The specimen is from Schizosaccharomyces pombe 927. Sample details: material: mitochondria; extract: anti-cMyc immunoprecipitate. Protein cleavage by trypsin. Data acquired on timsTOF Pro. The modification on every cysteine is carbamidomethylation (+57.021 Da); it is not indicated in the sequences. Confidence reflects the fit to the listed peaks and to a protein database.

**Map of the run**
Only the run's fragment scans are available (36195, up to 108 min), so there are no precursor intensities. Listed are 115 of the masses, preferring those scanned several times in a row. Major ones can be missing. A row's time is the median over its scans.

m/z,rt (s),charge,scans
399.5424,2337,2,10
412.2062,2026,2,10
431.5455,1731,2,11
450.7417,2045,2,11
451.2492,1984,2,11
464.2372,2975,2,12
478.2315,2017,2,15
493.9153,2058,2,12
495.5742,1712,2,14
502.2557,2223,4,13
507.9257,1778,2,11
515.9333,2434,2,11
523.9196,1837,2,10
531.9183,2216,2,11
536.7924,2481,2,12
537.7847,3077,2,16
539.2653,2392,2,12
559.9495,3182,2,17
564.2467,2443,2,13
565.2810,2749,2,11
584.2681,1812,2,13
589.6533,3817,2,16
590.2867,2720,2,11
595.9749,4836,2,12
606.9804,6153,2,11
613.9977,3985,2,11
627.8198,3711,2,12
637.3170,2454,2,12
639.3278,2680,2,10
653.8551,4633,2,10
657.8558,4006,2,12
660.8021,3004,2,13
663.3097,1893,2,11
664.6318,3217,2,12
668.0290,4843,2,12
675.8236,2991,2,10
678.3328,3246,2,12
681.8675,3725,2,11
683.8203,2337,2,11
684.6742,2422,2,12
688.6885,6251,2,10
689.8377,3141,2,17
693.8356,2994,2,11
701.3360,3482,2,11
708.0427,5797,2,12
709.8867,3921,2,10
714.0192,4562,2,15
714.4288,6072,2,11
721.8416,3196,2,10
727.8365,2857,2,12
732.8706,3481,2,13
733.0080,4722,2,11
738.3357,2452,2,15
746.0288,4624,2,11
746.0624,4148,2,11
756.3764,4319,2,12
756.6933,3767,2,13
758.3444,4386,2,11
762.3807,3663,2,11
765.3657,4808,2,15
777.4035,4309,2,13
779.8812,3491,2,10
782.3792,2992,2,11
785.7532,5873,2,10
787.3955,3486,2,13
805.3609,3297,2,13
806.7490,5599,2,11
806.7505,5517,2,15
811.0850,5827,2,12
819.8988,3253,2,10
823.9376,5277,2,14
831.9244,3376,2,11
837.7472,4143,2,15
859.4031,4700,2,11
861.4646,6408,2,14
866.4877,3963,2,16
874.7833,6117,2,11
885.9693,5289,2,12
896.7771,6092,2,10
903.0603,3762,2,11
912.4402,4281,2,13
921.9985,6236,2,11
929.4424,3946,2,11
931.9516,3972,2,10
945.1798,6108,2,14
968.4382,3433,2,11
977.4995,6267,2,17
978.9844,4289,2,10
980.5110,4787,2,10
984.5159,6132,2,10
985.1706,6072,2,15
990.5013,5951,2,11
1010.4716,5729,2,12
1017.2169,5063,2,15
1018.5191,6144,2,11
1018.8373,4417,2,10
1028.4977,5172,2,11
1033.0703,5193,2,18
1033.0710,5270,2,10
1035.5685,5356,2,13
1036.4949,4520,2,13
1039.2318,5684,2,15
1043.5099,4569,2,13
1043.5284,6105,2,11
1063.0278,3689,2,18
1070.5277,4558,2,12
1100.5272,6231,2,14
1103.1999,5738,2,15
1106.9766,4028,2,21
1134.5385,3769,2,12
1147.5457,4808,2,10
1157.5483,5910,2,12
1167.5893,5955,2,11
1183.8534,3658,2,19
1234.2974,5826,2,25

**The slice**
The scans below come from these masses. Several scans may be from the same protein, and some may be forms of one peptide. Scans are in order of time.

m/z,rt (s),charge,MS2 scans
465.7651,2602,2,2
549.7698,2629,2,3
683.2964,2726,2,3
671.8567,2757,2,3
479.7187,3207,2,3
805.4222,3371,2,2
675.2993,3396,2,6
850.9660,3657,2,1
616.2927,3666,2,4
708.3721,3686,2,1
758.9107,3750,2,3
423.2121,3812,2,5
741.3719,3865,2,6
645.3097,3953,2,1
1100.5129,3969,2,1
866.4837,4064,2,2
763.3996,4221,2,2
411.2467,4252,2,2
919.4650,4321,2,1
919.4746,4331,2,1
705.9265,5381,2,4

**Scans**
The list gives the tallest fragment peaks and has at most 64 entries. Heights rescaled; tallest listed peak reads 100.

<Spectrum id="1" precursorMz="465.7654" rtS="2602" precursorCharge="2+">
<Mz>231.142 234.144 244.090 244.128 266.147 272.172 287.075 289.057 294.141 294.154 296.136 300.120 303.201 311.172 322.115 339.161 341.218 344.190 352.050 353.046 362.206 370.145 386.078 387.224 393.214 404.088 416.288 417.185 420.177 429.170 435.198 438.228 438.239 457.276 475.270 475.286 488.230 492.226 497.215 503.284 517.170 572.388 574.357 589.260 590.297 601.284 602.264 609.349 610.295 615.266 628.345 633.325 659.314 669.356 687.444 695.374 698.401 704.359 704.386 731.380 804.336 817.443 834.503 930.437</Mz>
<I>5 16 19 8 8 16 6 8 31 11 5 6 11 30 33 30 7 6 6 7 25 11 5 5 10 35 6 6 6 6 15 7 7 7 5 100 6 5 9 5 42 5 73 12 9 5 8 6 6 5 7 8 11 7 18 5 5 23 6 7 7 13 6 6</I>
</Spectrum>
Potential peptides:
- ENIVLGASK [very high, 99%]
Peaks accounted for:
234.144  y(2)
244.090  b(2)
339.161  b(3)-H2O
341.218  internal VLGA
344.190  y(4)-H2O
362.206  y(4)
438.239  b(4)-H2O
457.276  y(5)-H2O
475.286  y(5)
574.357  y(6)
687.444  y(7)

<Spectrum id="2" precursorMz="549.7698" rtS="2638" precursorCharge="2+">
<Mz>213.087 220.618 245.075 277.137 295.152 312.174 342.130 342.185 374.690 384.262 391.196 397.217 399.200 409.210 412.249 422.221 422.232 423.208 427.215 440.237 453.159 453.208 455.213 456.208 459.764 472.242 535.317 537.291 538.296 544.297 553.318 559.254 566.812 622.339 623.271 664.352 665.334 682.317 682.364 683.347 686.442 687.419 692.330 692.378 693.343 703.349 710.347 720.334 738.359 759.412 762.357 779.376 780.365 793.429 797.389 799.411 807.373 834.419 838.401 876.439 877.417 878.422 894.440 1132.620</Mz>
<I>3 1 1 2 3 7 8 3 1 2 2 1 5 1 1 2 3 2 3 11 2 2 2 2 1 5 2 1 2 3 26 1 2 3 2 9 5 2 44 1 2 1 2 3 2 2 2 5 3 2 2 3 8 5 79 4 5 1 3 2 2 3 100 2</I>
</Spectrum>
Potential peptides:
- GFPDELQHR [very high, 99%]
Peaks accounted for:
213.087  internal PD
245.075  internal DE
295.152  y(2)-NH3
312.174  y(2)
342.130  internal PDE
399.200  y(6)++
423.208  y(3)-NH3
440.237  y(3)
455.213  internal PDEL
553.318  y(4)
664.352  y(5)-H2O
665.334  y(5)-NH3
682.364  y(5)
720.334  internal PDELQH
779.376  y(6)-H2O
780.365  y(6)-NH3
797.389  y(6)
876.439  y(7)-H2O
877.417  y(7)-NH3
894.440  y(7)

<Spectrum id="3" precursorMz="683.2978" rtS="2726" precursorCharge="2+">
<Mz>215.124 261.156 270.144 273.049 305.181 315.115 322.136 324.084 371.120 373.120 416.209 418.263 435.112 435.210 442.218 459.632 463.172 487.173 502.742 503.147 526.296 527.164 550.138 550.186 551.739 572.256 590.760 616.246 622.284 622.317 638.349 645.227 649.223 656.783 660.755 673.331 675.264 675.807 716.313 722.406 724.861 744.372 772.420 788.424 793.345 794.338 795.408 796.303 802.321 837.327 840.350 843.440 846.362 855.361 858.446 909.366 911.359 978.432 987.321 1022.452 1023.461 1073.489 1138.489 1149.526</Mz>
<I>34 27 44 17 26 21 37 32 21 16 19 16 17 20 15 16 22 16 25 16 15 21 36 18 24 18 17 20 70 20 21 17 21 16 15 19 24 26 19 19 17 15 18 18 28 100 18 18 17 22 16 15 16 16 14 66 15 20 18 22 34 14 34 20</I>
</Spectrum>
Potential peptides:
- EVDLDGDM(ox)DVNK [high, 90%]
Peaks accounted for:
261.156  y(2)
572.256  b(5)
622.284  y(5)
794.338  y(7)
909.366  y(8)
1022.452  y(9)

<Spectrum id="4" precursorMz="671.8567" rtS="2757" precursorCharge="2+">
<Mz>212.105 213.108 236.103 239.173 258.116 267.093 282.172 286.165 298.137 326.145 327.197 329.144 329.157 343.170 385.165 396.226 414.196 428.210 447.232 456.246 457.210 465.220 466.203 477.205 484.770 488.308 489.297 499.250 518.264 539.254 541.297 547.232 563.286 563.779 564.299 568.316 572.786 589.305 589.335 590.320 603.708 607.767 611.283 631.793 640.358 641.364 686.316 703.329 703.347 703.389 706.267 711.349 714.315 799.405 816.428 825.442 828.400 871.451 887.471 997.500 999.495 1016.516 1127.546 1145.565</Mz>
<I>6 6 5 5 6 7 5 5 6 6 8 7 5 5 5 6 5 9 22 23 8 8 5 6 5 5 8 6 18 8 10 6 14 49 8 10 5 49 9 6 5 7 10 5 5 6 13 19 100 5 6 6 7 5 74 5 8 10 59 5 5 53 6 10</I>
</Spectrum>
Potential peptides:
- VVQEALNAASQGR [very high, 99%]
Peaks accounted for:
327.197  b(3)
329.144  internal QEA
343.170  y(3)-NH3
428.210  internal VQEA
447.232  y(4)
456.246  b(4)
518.264  y(5)
563.779  y(11)-H2O++
572.786  y(11)++
589.305  y(6)
640.358  b(6)
686.316  y(7)-NH3
703.347  y(7)
799.405  y(8)-NH3
816.428  y(8)
825.442  b(8)
887.471  y(9)
999.495  y(10)-NH3
1016.516  y(10)
1127.546  y(11)-NH3

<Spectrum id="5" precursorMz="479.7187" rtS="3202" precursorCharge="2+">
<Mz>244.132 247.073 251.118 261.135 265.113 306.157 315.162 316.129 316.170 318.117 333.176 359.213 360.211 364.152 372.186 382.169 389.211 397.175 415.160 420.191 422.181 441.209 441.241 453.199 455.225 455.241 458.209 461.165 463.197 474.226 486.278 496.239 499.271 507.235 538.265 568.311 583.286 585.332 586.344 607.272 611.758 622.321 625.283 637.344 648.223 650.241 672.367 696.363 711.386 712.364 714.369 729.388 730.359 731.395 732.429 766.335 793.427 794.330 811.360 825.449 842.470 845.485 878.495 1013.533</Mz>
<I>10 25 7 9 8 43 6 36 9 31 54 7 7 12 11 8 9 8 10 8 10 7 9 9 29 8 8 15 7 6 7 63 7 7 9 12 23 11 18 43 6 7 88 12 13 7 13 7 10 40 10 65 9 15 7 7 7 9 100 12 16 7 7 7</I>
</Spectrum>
Potential peptides:
- FWEYADK [very high, 99%]
Peaks accounted for:
244.132  y(2)-H2O
306.157  a(2)
315.162  y(3)-H2O
333.176  y(3)
364.152  internal EYA
397.175  y(6)-H2O++
463.197  b(3)
496.239  y(4)
607.272  y(5)-H2O
625.283  y(5)
811.360  y(6)

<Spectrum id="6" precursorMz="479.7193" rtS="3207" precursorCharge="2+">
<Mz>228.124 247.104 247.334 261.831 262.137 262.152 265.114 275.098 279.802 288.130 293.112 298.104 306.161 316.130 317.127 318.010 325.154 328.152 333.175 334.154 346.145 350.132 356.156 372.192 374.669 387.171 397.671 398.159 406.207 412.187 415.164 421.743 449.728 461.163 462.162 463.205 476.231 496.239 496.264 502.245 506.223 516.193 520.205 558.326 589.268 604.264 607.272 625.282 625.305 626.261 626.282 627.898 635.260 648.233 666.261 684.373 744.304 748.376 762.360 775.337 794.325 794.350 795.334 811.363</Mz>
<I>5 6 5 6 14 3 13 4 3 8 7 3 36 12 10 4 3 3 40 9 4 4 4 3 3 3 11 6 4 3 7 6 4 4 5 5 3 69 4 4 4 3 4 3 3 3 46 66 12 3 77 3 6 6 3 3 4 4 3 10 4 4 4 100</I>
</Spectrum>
The same precursor as scan 5 and at about the same time. The peaks in common include that scan's b(3), y(3), y(4), y(5) and y(6).
Potential peptides:
- FWEYADK [very high, 99%]
Peaks accounted for:
262.137  y(2)
293.112  internal EY
306.161  a(2)
316.130  internal WE
333.175  y(3)
334.154  b(2)
350.132  internal YAD
397.671  y(6)-NH3++
463.205  b(3)
496.239  y(4)
607.272  y(5)-H2O
625.282  y(5)
626.261  b(4)
794.325  b(6)-H2O
811.363  y(6)

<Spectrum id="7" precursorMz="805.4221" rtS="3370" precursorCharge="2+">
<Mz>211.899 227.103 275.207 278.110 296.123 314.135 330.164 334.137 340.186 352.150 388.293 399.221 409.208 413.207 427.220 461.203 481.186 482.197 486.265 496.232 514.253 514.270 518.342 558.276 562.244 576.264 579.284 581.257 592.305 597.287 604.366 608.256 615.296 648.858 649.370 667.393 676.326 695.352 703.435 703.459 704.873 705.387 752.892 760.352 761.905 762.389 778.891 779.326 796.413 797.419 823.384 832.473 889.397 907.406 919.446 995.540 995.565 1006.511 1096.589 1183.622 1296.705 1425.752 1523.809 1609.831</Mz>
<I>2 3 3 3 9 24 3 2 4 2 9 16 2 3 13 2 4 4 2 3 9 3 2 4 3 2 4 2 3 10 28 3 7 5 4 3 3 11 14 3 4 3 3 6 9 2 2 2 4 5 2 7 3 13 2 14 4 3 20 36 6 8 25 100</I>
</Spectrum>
Potential peptides:
- SPELSTYEVSELKK [very high, 99%]
Peaks accounted for:
227.103  internal PE
275.207  y(2)
296.123  b(3)-H2O
314.135  b(3)
330.164  internal ELS
334.137  internal STY-H2O
340.186  internal PEL
352.150  internal STY
388.293  y(3)
399.221  a(4)
409.208  b(4)-H2O
427.220  b(4)
514.253  b(5)
597.287  b(6)-H2O
604.366  y(5)
615.296  b(6)
648.858  y(11)++
703.435  y(6)
704.873  y(12)-NH3++
752.892  y(13)-H2O++
760.352  b(7)-H2O
761.905  y(13)++
796.413  precursor-H2O++
832.473  y(7)
889.397  b(8)-H2O
907.406  b(8)
995.540  y(8)
1096.589  y(9)
1183.622  y(10)
1296.705  y(11)
1425.752  y(12)
1609.831  precursor

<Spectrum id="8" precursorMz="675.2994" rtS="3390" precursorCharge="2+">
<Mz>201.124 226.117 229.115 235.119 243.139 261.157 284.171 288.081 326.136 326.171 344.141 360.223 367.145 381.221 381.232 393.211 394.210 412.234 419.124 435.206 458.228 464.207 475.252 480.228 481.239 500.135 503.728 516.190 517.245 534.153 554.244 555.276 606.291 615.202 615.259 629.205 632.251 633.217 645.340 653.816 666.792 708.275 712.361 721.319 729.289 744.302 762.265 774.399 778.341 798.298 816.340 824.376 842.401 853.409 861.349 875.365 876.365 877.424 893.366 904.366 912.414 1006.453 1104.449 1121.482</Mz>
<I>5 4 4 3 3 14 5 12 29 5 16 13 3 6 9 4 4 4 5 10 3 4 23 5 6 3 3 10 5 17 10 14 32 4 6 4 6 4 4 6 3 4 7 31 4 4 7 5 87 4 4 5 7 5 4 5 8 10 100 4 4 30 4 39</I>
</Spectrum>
Against scan 3, the neutral mass is about 16.00 Da lighter. Shared peaks include scan 3's y(2). Shifted by that mass: scan 3's y(5) to 606.291, y(7) to 778.341, y(8) to 893.366, y(9) to 1006.453.
Potential peptides:
- EVDLDGDMDVNK [very high, 99%]
Peaks accounted for:
201.124  a(2)
229.115  b(2)
261.157  y(2)
288.081  internal DGD
326.136  b(3)-H2O
344.141  b(3)
360.223  y(3)
419.124  internal DGDM
458.228  y(4)-NH3
475.252  y(4)
503.728  y(9)++
554.244  b(5)-H2O
606.291  y(5)
666.792  precursor-NH3++
721.319  y(6)
744.302  b(7)
778.341  y(7)
875.365  y(8)-H2O
893.366  y(8)
1006.453  y(9)
1104.449  y(10)-NH3
1121.482  y(10)

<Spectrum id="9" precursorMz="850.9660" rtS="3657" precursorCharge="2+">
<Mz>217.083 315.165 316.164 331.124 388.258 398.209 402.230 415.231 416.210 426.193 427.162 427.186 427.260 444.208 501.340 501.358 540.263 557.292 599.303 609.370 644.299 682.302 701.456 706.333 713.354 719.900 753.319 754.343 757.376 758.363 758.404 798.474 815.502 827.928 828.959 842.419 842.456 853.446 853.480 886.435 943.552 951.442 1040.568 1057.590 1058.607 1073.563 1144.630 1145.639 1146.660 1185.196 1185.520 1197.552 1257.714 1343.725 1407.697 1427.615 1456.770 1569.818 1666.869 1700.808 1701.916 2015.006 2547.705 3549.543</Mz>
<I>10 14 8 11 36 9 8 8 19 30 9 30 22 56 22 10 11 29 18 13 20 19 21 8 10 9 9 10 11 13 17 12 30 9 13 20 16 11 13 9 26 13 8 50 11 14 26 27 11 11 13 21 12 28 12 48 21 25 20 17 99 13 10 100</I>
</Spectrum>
Potential peptides:
- LNSEISNQNSLILQK [very high, 99%]
Peaks accounted for:
315.165  b(3)
331.124  internal NSE
388.258  y(3)
426.193  b(4)-H2O
427.186  b(4)-NH3
444.208  b(4)
501.340  y(4)
540.263  b(5)-NH3
557.292  b(5)
701.456  y(6)
758.363  b(7)
798.474  y(7)-NH3
815.502  y(7)
842.456  precursor-NH3++
886.435  b(8)
943.552  y(8)
1040.568  y(9)-NH3
1057.590  y(9)
1144.630  y(10)
1145.639  y(10) isotope
1257.714  y(11)
1456.770  y(13)-NH3
1569.818  y(14)-H2O

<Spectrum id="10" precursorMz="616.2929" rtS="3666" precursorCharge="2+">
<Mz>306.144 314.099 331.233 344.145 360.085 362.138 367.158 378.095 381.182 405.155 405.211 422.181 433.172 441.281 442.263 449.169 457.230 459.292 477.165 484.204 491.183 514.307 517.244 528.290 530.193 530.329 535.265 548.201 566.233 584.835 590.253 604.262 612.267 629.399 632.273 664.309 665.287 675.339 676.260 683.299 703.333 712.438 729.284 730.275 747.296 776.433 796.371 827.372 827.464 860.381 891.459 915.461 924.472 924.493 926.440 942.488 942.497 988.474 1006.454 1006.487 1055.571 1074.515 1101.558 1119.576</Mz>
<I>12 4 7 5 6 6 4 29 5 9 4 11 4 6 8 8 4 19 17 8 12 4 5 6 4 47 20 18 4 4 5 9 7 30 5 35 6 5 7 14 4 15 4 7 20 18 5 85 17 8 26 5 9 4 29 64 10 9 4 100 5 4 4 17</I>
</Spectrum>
Potential peptides:
- SAFVYEICSR [very high, 99%]
Peaks accounted for:
306.144  b(3)
405.155  y(3)-NH3
405.211  b(4)
422.181  y(3)
535.265  y(4)
664.309  y(5)
827.372  y(6)
926.440  y(7)
Probable co-eluting peptide: LIDDM(ox)VAQAIK, charge 2, m/z 616.83; its peaks: y(3) 331.233, b(4) 457.230, y(4) 459.292, y(5) 530.329, b(5) 604.262, y(6) 629.399, b(6) 703.333, y(7) 776.433, y(8) 891.459, y(9) 1006.487, y(10) 1119.576

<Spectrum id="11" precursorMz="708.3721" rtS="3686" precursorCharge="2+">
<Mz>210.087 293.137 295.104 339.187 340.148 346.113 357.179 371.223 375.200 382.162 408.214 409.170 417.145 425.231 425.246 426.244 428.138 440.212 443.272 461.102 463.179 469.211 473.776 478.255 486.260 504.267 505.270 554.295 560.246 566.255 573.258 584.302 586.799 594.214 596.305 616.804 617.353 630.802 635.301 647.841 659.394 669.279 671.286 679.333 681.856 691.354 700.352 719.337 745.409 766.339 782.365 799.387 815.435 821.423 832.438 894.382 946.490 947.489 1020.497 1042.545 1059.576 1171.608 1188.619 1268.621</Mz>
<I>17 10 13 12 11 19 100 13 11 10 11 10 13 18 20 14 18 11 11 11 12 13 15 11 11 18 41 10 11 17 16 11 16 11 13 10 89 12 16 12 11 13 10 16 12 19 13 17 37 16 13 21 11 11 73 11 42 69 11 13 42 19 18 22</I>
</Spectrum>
Potential peptides:
- INELNSQIDELK [very high, 99%]
Peaks accounted for:
340.148  b(3)-NH3
357.179  b(3)
371.223  y(3)-H2O
408.214  y(7)-NH3++
486.260  y(4)-H2O
504.267  y(4)
584.302  b(5)
617.353  y(5)
745.409  y(6)
782.365  b(7)-NH3
799.387  b(7)
832.438  y(7)
946.490  y(8)
1042.545  y(9)-NH3
1059.576  y(9)
1188.619  y(10)

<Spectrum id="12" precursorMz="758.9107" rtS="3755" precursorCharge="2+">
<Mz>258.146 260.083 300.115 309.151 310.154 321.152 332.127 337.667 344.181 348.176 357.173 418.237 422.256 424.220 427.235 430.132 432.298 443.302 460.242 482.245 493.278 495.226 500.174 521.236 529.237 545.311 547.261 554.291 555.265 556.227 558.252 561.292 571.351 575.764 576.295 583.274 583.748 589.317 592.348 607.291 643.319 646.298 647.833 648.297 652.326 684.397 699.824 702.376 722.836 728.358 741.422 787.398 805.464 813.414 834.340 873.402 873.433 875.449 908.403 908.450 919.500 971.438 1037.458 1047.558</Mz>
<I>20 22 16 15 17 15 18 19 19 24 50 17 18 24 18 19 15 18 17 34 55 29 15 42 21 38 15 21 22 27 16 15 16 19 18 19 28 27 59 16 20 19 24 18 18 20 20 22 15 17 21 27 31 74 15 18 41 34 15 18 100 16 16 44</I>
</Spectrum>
Potential peptides:
- LNELQNNVVAFQK [very high, 99%]
Peaks accounted for:
258.146  y(2)-NH3
357.173  b(3)
427.235  internal NNVV
493.278  y(4)
592.348  y(5)
702.376  y(12)++
805.464  y(7)
908.450  b(8)-NH3
919.500  y(8)
1047.558  y(9)

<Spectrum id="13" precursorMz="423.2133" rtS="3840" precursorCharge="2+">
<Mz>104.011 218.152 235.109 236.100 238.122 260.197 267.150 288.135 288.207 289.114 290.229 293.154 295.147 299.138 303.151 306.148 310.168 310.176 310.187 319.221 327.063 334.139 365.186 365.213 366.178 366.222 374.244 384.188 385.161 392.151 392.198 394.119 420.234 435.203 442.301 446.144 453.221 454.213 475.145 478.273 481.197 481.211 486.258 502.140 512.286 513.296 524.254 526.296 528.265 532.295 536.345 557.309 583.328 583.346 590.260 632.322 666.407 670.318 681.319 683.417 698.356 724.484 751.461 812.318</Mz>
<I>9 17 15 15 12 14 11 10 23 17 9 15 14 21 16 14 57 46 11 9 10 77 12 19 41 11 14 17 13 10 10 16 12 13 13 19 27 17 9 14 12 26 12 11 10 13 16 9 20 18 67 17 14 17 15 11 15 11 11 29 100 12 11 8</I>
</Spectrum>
Potential peptides:
- FDAFFAK [very high, 98%]
Peaks accounted for:
218.152  y(2)
235.109  a(2)
306.148  a(3)
334.139  b(3)
365.213  y(3)
481.211  b(4)
512.286  y(4)
583.328  y(5)
681.319  y(6)-NH3
698.356  y(6)

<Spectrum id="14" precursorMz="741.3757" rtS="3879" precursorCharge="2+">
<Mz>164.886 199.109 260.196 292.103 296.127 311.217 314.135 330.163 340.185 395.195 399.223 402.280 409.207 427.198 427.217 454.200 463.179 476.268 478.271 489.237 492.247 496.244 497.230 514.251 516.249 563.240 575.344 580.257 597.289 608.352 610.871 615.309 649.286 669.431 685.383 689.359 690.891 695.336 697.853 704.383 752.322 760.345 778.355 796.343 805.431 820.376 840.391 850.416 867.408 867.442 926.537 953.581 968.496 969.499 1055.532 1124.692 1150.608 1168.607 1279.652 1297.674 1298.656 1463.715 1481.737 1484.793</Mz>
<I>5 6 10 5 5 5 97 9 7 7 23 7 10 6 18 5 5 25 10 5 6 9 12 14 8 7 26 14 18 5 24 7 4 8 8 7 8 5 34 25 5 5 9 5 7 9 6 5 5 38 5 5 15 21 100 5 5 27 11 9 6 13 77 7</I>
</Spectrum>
Compared with scan 7, the neutral mass is about 128.09 Da lighter. The peaks in common include that scan's b(3), b(4), b(5) and b(6). Shifted by that mass: that scan's y(3) to 260.196 (y(2) here), y(5) to 476.268 (y(4) here), y(6) to 575.344 (y(5) here), y(7) to 704.383 (y(6) here), y(8) to 867.442 (y(7) here).
Potential peptides:
- SPELSTYEVSELK [very high, 99%]
Peaks accounted for:
260.196  y(2)
296.127  b(3)-H2O
314.135  b(3)
330.163  internal ELS
340.185  internal PEL
399.223  a(4)
409.207  b(4)-H2O
427.217  b(4)
476.268  y(4)
496.244  b(5)-H2O
514.251  b(5)
575.344  y(5)
597.289  b(6)-H2O
615.309  b(6)
697.853  y(12)++
704.383  y(6)
760.345  b(7)-H2O
778.355  b(7)
850.416  y(7)-NH3
867.442  y(7)
968.496  y(8)
1055.532  y(9)
1150.608  y(10)-H2O
1168.607  y(10)
1279.652  y(11)-H2O
1297.674  y(11)
1481.737  precursor

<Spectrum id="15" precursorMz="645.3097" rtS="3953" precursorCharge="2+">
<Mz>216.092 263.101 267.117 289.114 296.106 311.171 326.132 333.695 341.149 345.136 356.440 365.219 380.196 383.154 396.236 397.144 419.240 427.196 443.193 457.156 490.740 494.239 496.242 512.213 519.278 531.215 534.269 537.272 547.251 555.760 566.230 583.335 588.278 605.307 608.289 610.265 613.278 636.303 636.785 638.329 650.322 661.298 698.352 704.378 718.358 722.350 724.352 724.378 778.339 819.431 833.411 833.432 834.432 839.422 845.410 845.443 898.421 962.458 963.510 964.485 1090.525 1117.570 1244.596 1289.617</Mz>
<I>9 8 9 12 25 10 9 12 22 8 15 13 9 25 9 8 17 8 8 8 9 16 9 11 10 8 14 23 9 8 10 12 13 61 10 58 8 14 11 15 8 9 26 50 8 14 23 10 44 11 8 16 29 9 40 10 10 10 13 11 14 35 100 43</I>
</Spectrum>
Compared with scan 13, this peptide measures about 444.19 Da heavier. Shared peaks include scan 13's y(3), y(5) and y(6). Shifted by that mass: scan 13's b(3) to 778.339 (b(7) here).
Potential peptides:
- NDSKFDAFFAK [very high, 99%]
Peaks accounted for:
289.114  a(3)
365.219  y(3)
427.196  b(4)-H2O
583.335  y(5)
636.303  precursor-H2O++
698.352  y(6)
778.339  b(7)
845.410  y(7)
1289.617  precursor
Probable co-eluting peptide: LSQEEVADMIR, charge 2, m/z 645.82; its peaks: y(4) 534.269, y(5) 605.307, y(6) 704.378, y(8) 962.458, y(9) 1090.525

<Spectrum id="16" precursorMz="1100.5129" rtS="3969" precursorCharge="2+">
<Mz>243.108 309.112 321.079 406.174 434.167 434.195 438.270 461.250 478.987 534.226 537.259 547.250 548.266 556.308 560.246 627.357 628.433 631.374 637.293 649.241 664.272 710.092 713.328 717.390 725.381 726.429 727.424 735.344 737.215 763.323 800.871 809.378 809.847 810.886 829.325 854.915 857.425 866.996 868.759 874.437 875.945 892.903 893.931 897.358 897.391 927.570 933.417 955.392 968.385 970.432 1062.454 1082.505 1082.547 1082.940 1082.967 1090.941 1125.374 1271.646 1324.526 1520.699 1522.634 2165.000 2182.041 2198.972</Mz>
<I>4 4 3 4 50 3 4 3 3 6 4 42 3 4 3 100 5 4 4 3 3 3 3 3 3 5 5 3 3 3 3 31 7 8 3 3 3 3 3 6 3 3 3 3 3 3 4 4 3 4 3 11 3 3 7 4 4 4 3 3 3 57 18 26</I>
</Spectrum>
Potential peptides: unidentified

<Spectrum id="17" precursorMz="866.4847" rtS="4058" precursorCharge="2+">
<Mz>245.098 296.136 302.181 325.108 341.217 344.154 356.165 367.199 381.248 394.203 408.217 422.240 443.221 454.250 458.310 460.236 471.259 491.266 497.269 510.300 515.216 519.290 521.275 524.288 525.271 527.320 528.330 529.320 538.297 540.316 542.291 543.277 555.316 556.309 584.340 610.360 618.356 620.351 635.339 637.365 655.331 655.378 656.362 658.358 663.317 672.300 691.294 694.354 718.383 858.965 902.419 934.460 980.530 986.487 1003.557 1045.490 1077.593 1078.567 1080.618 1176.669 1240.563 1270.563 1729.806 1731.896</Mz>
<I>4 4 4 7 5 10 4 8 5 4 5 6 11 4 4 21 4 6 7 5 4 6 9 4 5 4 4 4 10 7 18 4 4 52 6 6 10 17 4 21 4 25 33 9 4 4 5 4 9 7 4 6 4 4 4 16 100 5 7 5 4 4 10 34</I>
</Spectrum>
Potential peptides:
- IASQGVVPPQVPVPSEK [high, 90%]
Peaks accounted for:
344.154  internal ASQG
422.240  internal VPPQ
460.236  y(4)
519.290  internal PPQVP
538.297  b(6)-H2O
556.309  b(6)
637.365  b(7)-H2O
655.378  b(7)
656.362  y(6)
1077.593  y(10)
1176.669  y(11)

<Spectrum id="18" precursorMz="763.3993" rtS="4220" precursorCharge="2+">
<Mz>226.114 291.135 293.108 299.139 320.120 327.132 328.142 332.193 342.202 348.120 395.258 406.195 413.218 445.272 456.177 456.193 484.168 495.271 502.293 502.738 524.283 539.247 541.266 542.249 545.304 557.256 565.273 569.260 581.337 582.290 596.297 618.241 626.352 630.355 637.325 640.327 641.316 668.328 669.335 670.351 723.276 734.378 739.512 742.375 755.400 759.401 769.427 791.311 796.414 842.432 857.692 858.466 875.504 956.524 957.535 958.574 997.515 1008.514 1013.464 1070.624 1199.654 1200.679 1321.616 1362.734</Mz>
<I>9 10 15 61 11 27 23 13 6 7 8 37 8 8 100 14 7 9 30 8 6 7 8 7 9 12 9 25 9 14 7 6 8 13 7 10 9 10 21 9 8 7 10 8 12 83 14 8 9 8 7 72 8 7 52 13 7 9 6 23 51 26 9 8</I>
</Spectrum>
Potential peptides:
- YYELVVEQGLNKA [very high, 99%]
Peaks accounted for:
299.139  a(2)
327.132  b(2)
332.193  y(3)
342.202  internal ELV
406.195  internal YEL
445.272  y(4)
456.177  b(3)
502.293  y(5)
541.266  a(4)
569.260  b(4)
630.355  y(6)
668.328  b(5)
742.375  y(7)-NH3
759.401  y(7)
858.466  y(8)
957.535  y(9)
1070.624  y(10)
1199.654  y(11)
1362.734  y(12)

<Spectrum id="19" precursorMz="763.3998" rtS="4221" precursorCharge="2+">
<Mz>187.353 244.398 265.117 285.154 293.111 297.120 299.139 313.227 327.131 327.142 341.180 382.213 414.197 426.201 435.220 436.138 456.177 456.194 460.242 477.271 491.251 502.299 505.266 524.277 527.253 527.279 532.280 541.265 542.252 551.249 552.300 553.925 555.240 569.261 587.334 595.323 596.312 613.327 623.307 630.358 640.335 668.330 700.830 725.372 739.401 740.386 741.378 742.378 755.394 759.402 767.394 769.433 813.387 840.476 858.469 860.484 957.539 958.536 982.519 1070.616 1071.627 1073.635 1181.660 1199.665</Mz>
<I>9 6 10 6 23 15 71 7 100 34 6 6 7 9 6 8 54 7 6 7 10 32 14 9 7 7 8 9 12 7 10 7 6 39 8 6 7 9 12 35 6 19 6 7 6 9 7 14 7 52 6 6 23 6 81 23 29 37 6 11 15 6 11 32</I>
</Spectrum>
Same precursor as scan 18 and at about the same time. Recurring here: scan 18's b(5), y(5), y(6), y(7), y(8), y(9), y(10) and y(11).
Potential peptides:
- YYELVVEQGLNKA [very high, 99%]
Peaks accounted for:
265.117  internal YE-CO
285.154  internal GLN
293.111  internal YE
299.139  a(2)
327.131  b(2)
414.197  internal VEQG
456.177  b(3)
502.299  y(5)
505.266  internal YELV
541.265  a(4)
551.249  b(4)-H2O
569.261  b(4)
613.327  y(6)-NH3
630.358  y(6)
640.335  a(5)
668.330  b(5)
739.401  a(6)
742.378  y(7)-NH3
759.402  y(7)
767.394  b(6)
858.469  y(8)
957.539  y(9)
1070.616  y(10)
1181.660  y(11)-H2O
1199.665  y(11)

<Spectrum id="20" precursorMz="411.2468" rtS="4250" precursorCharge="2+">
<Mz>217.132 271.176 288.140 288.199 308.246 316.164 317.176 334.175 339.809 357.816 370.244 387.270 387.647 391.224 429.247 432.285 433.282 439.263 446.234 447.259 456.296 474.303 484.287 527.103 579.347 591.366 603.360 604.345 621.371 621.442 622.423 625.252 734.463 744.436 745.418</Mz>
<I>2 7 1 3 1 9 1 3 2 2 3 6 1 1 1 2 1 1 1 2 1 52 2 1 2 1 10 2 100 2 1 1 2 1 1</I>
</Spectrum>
Potential peptides:
- SLFSVLR [very high, 99%]
Peaks accounted for:
271.176  y(2)-NH3
288.199  y(2)
316.164  internal FSV-H2O
334.175  internal FSV
370.244  y(3)-NH3
387.270  y(3)
447.259  internal LFSV
456.296  y(4)-H2O
474.303  y(4)
603.360  y(5)-H2O
604.345  y(5)-NH3
621.371  y(5)
734.463  y(6)

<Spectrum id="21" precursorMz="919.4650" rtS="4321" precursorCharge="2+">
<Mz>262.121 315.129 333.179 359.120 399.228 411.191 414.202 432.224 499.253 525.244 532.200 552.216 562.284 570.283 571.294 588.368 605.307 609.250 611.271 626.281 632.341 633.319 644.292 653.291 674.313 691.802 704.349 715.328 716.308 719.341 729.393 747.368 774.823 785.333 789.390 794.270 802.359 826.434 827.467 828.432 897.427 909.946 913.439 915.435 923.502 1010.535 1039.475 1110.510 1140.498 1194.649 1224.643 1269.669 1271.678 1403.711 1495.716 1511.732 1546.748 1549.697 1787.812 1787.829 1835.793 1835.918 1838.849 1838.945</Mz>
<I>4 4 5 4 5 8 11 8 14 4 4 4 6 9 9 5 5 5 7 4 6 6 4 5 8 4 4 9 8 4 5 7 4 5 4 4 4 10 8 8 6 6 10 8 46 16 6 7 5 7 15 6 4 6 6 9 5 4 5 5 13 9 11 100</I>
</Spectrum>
Potential peptides:
- TANDEIALSPPPPSFPGK [high, 90%]
Peaks accounted for:
359.120  internal NDE
626.281  b(6)-H2O
632.341  y(6)
644.292  b(6)
715.328  b(7)
729.393  y(7)
826.434  y(8)
897.427  b(9)-H2O
915.435  b(9)
923.502  y(9)
1010.535  y(10)
1194.649  y(12)

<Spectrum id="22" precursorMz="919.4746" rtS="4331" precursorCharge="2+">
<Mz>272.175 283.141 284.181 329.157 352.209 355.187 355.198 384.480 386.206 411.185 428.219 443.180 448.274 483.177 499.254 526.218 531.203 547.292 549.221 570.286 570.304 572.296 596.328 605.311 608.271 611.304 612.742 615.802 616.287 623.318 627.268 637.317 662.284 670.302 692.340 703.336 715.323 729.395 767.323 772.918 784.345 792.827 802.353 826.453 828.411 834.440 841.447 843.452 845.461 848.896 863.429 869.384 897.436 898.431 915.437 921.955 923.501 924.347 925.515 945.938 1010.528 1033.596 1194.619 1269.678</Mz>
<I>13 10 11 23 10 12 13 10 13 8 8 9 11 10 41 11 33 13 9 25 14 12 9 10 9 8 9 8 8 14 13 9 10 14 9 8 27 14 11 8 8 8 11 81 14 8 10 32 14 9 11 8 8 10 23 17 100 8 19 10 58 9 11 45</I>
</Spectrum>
The same precursor as scan 21 and at about the same time. The peaks in common include that scan's b(7), b(9), y(7), y(8), y(9) and y(10).
Potential peptides:
- TANDEIALSPPPPSFPGK [high, 90%]
Peaks accounted for:
531.203  b(5)
623.318  internal PPPPSF
627.268  b(6)-NH3
715.323  b(7)
729.395  y(7)
826.453  y(8)
828.411  b(8)
897.436  b(9)-H2O
898.431  b(9)-NH3
915.437  b(9)
923.501  y(9)
1010.528  y(10)

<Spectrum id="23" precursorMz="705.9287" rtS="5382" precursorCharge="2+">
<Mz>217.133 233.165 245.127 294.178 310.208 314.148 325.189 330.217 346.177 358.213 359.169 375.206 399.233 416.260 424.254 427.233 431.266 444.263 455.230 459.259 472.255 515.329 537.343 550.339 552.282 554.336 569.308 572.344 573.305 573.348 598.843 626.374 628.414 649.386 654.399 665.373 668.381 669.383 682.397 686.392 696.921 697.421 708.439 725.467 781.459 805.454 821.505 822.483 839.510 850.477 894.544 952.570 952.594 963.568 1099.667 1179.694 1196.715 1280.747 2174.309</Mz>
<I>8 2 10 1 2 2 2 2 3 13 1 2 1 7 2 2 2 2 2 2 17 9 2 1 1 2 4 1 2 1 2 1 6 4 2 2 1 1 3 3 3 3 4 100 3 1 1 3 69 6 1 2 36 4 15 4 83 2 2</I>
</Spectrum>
Potential peptides:
- LTPFINPLVLQR [very high, 99%]
Peaks accounted for:
217.133  internal PF-CO
245.127  internal PF
294.178  b(3)-H2O
325.189  internal INP
346.177  internal TPF
358.213  internal PFI
399.233  y(3)-NH3
416.260  y(3)
424.254  internal NPLV
431.266  a(4)
459.259  b(4)
472.255  internal PFIN
515.329  y(4)
550.339  y(9)++
554.336  b(5)-H2O
569.308  internal PFINP
572.344  b(5)
628.414  y(5)
649.386  y(11)++
668.381  b(6)-H2O
682.397  internal PFINPL
686.392  b(6)
696.921  precursor-H2O++
697.421  precursor-H2O++ isotope
708.439  y(6)-NH3
725.467  y(6)
822.483  y(7)-NH3
839.510  y(7)
952.594  y(8)
1099.667  y(9)
1179.694  y(10)-NH3
1196.715  y(10)
1280.747  y(11)-NH3

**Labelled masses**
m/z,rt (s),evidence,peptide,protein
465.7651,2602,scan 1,ENIVLGASK,pmd1
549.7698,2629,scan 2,GFPDELQHR,SPCC70.03c
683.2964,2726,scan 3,EVDLDGDM(ox)DVNK,SPCC70.03c
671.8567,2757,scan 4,VVQEALNAASQGR,pmd1
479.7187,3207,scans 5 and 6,FWEYADK,SPCC70.03c
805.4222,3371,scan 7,SPELSTYEVSELKK,SPCC70.03c
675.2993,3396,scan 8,EVDLDGDMDVNK,SPCC70.03c
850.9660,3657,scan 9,LNSEISNQNSLILQK,SPAC27D7.02c
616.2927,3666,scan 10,SAFVYEICSR,SPCC70.03c
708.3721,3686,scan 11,INELNSQIDELK,SPAC27D7.02c
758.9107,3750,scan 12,LNELQNNVVAFQK,SPAC27D7.02c
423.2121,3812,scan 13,FDAFFAK,SPCC70.03c
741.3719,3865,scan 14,SPELSTYEVSELK,SPCC70.03c
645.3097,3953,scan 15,NDSKFDAFFAK,SPCC70.03c
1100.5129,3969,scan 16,unknown,-
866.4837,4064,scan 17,IASQGVVPPQVPVPSEK,SPCC70.03c
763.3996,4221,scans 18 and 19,YYELVVEQGLNKA,pmd1
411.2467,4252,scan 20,SLFSVLR,SPCC70.03c
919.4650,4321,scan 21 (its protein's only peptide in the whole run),TANDEIALSPPPPSFPGK,SPBP4H10.16c (rests on one peptide)
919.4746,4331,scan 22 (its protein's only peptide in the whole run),TANDEIALSPPPPSFPGK,SPBP4H10.16c (rests on one peptide)
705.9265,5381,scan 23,LTPFINPLVLQR,SPCC70.03c

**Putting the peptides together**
- Scans 1, 4, 18 and 19: 3 peptides of Leptomycin B resistance protein pmd1 (pmd1, P36619). These scans cover residues 1213-1221, 1296-1308 and 1350-1362 of its 1362 residues.
- Scans 2, 3, 5, 6, 7, 8, 10, 13, 14, 15, 17, 20 and 23: 11 peptides of Probable proline dehydrogenase, mitochondrial (SPCC70.03c, O74524). These scans cover residues 35-71, 136-164, 199-210 and 232-252 of its 492 residues.
- Scans 9, 11 and 12: 3 peptides of GRIP and coiled-coil domain-containing protein C27D7.02c (SPAC27D7.02c, O42657). These scans cover residues 60-72, 135-149 and 589-600 of its 750 residues.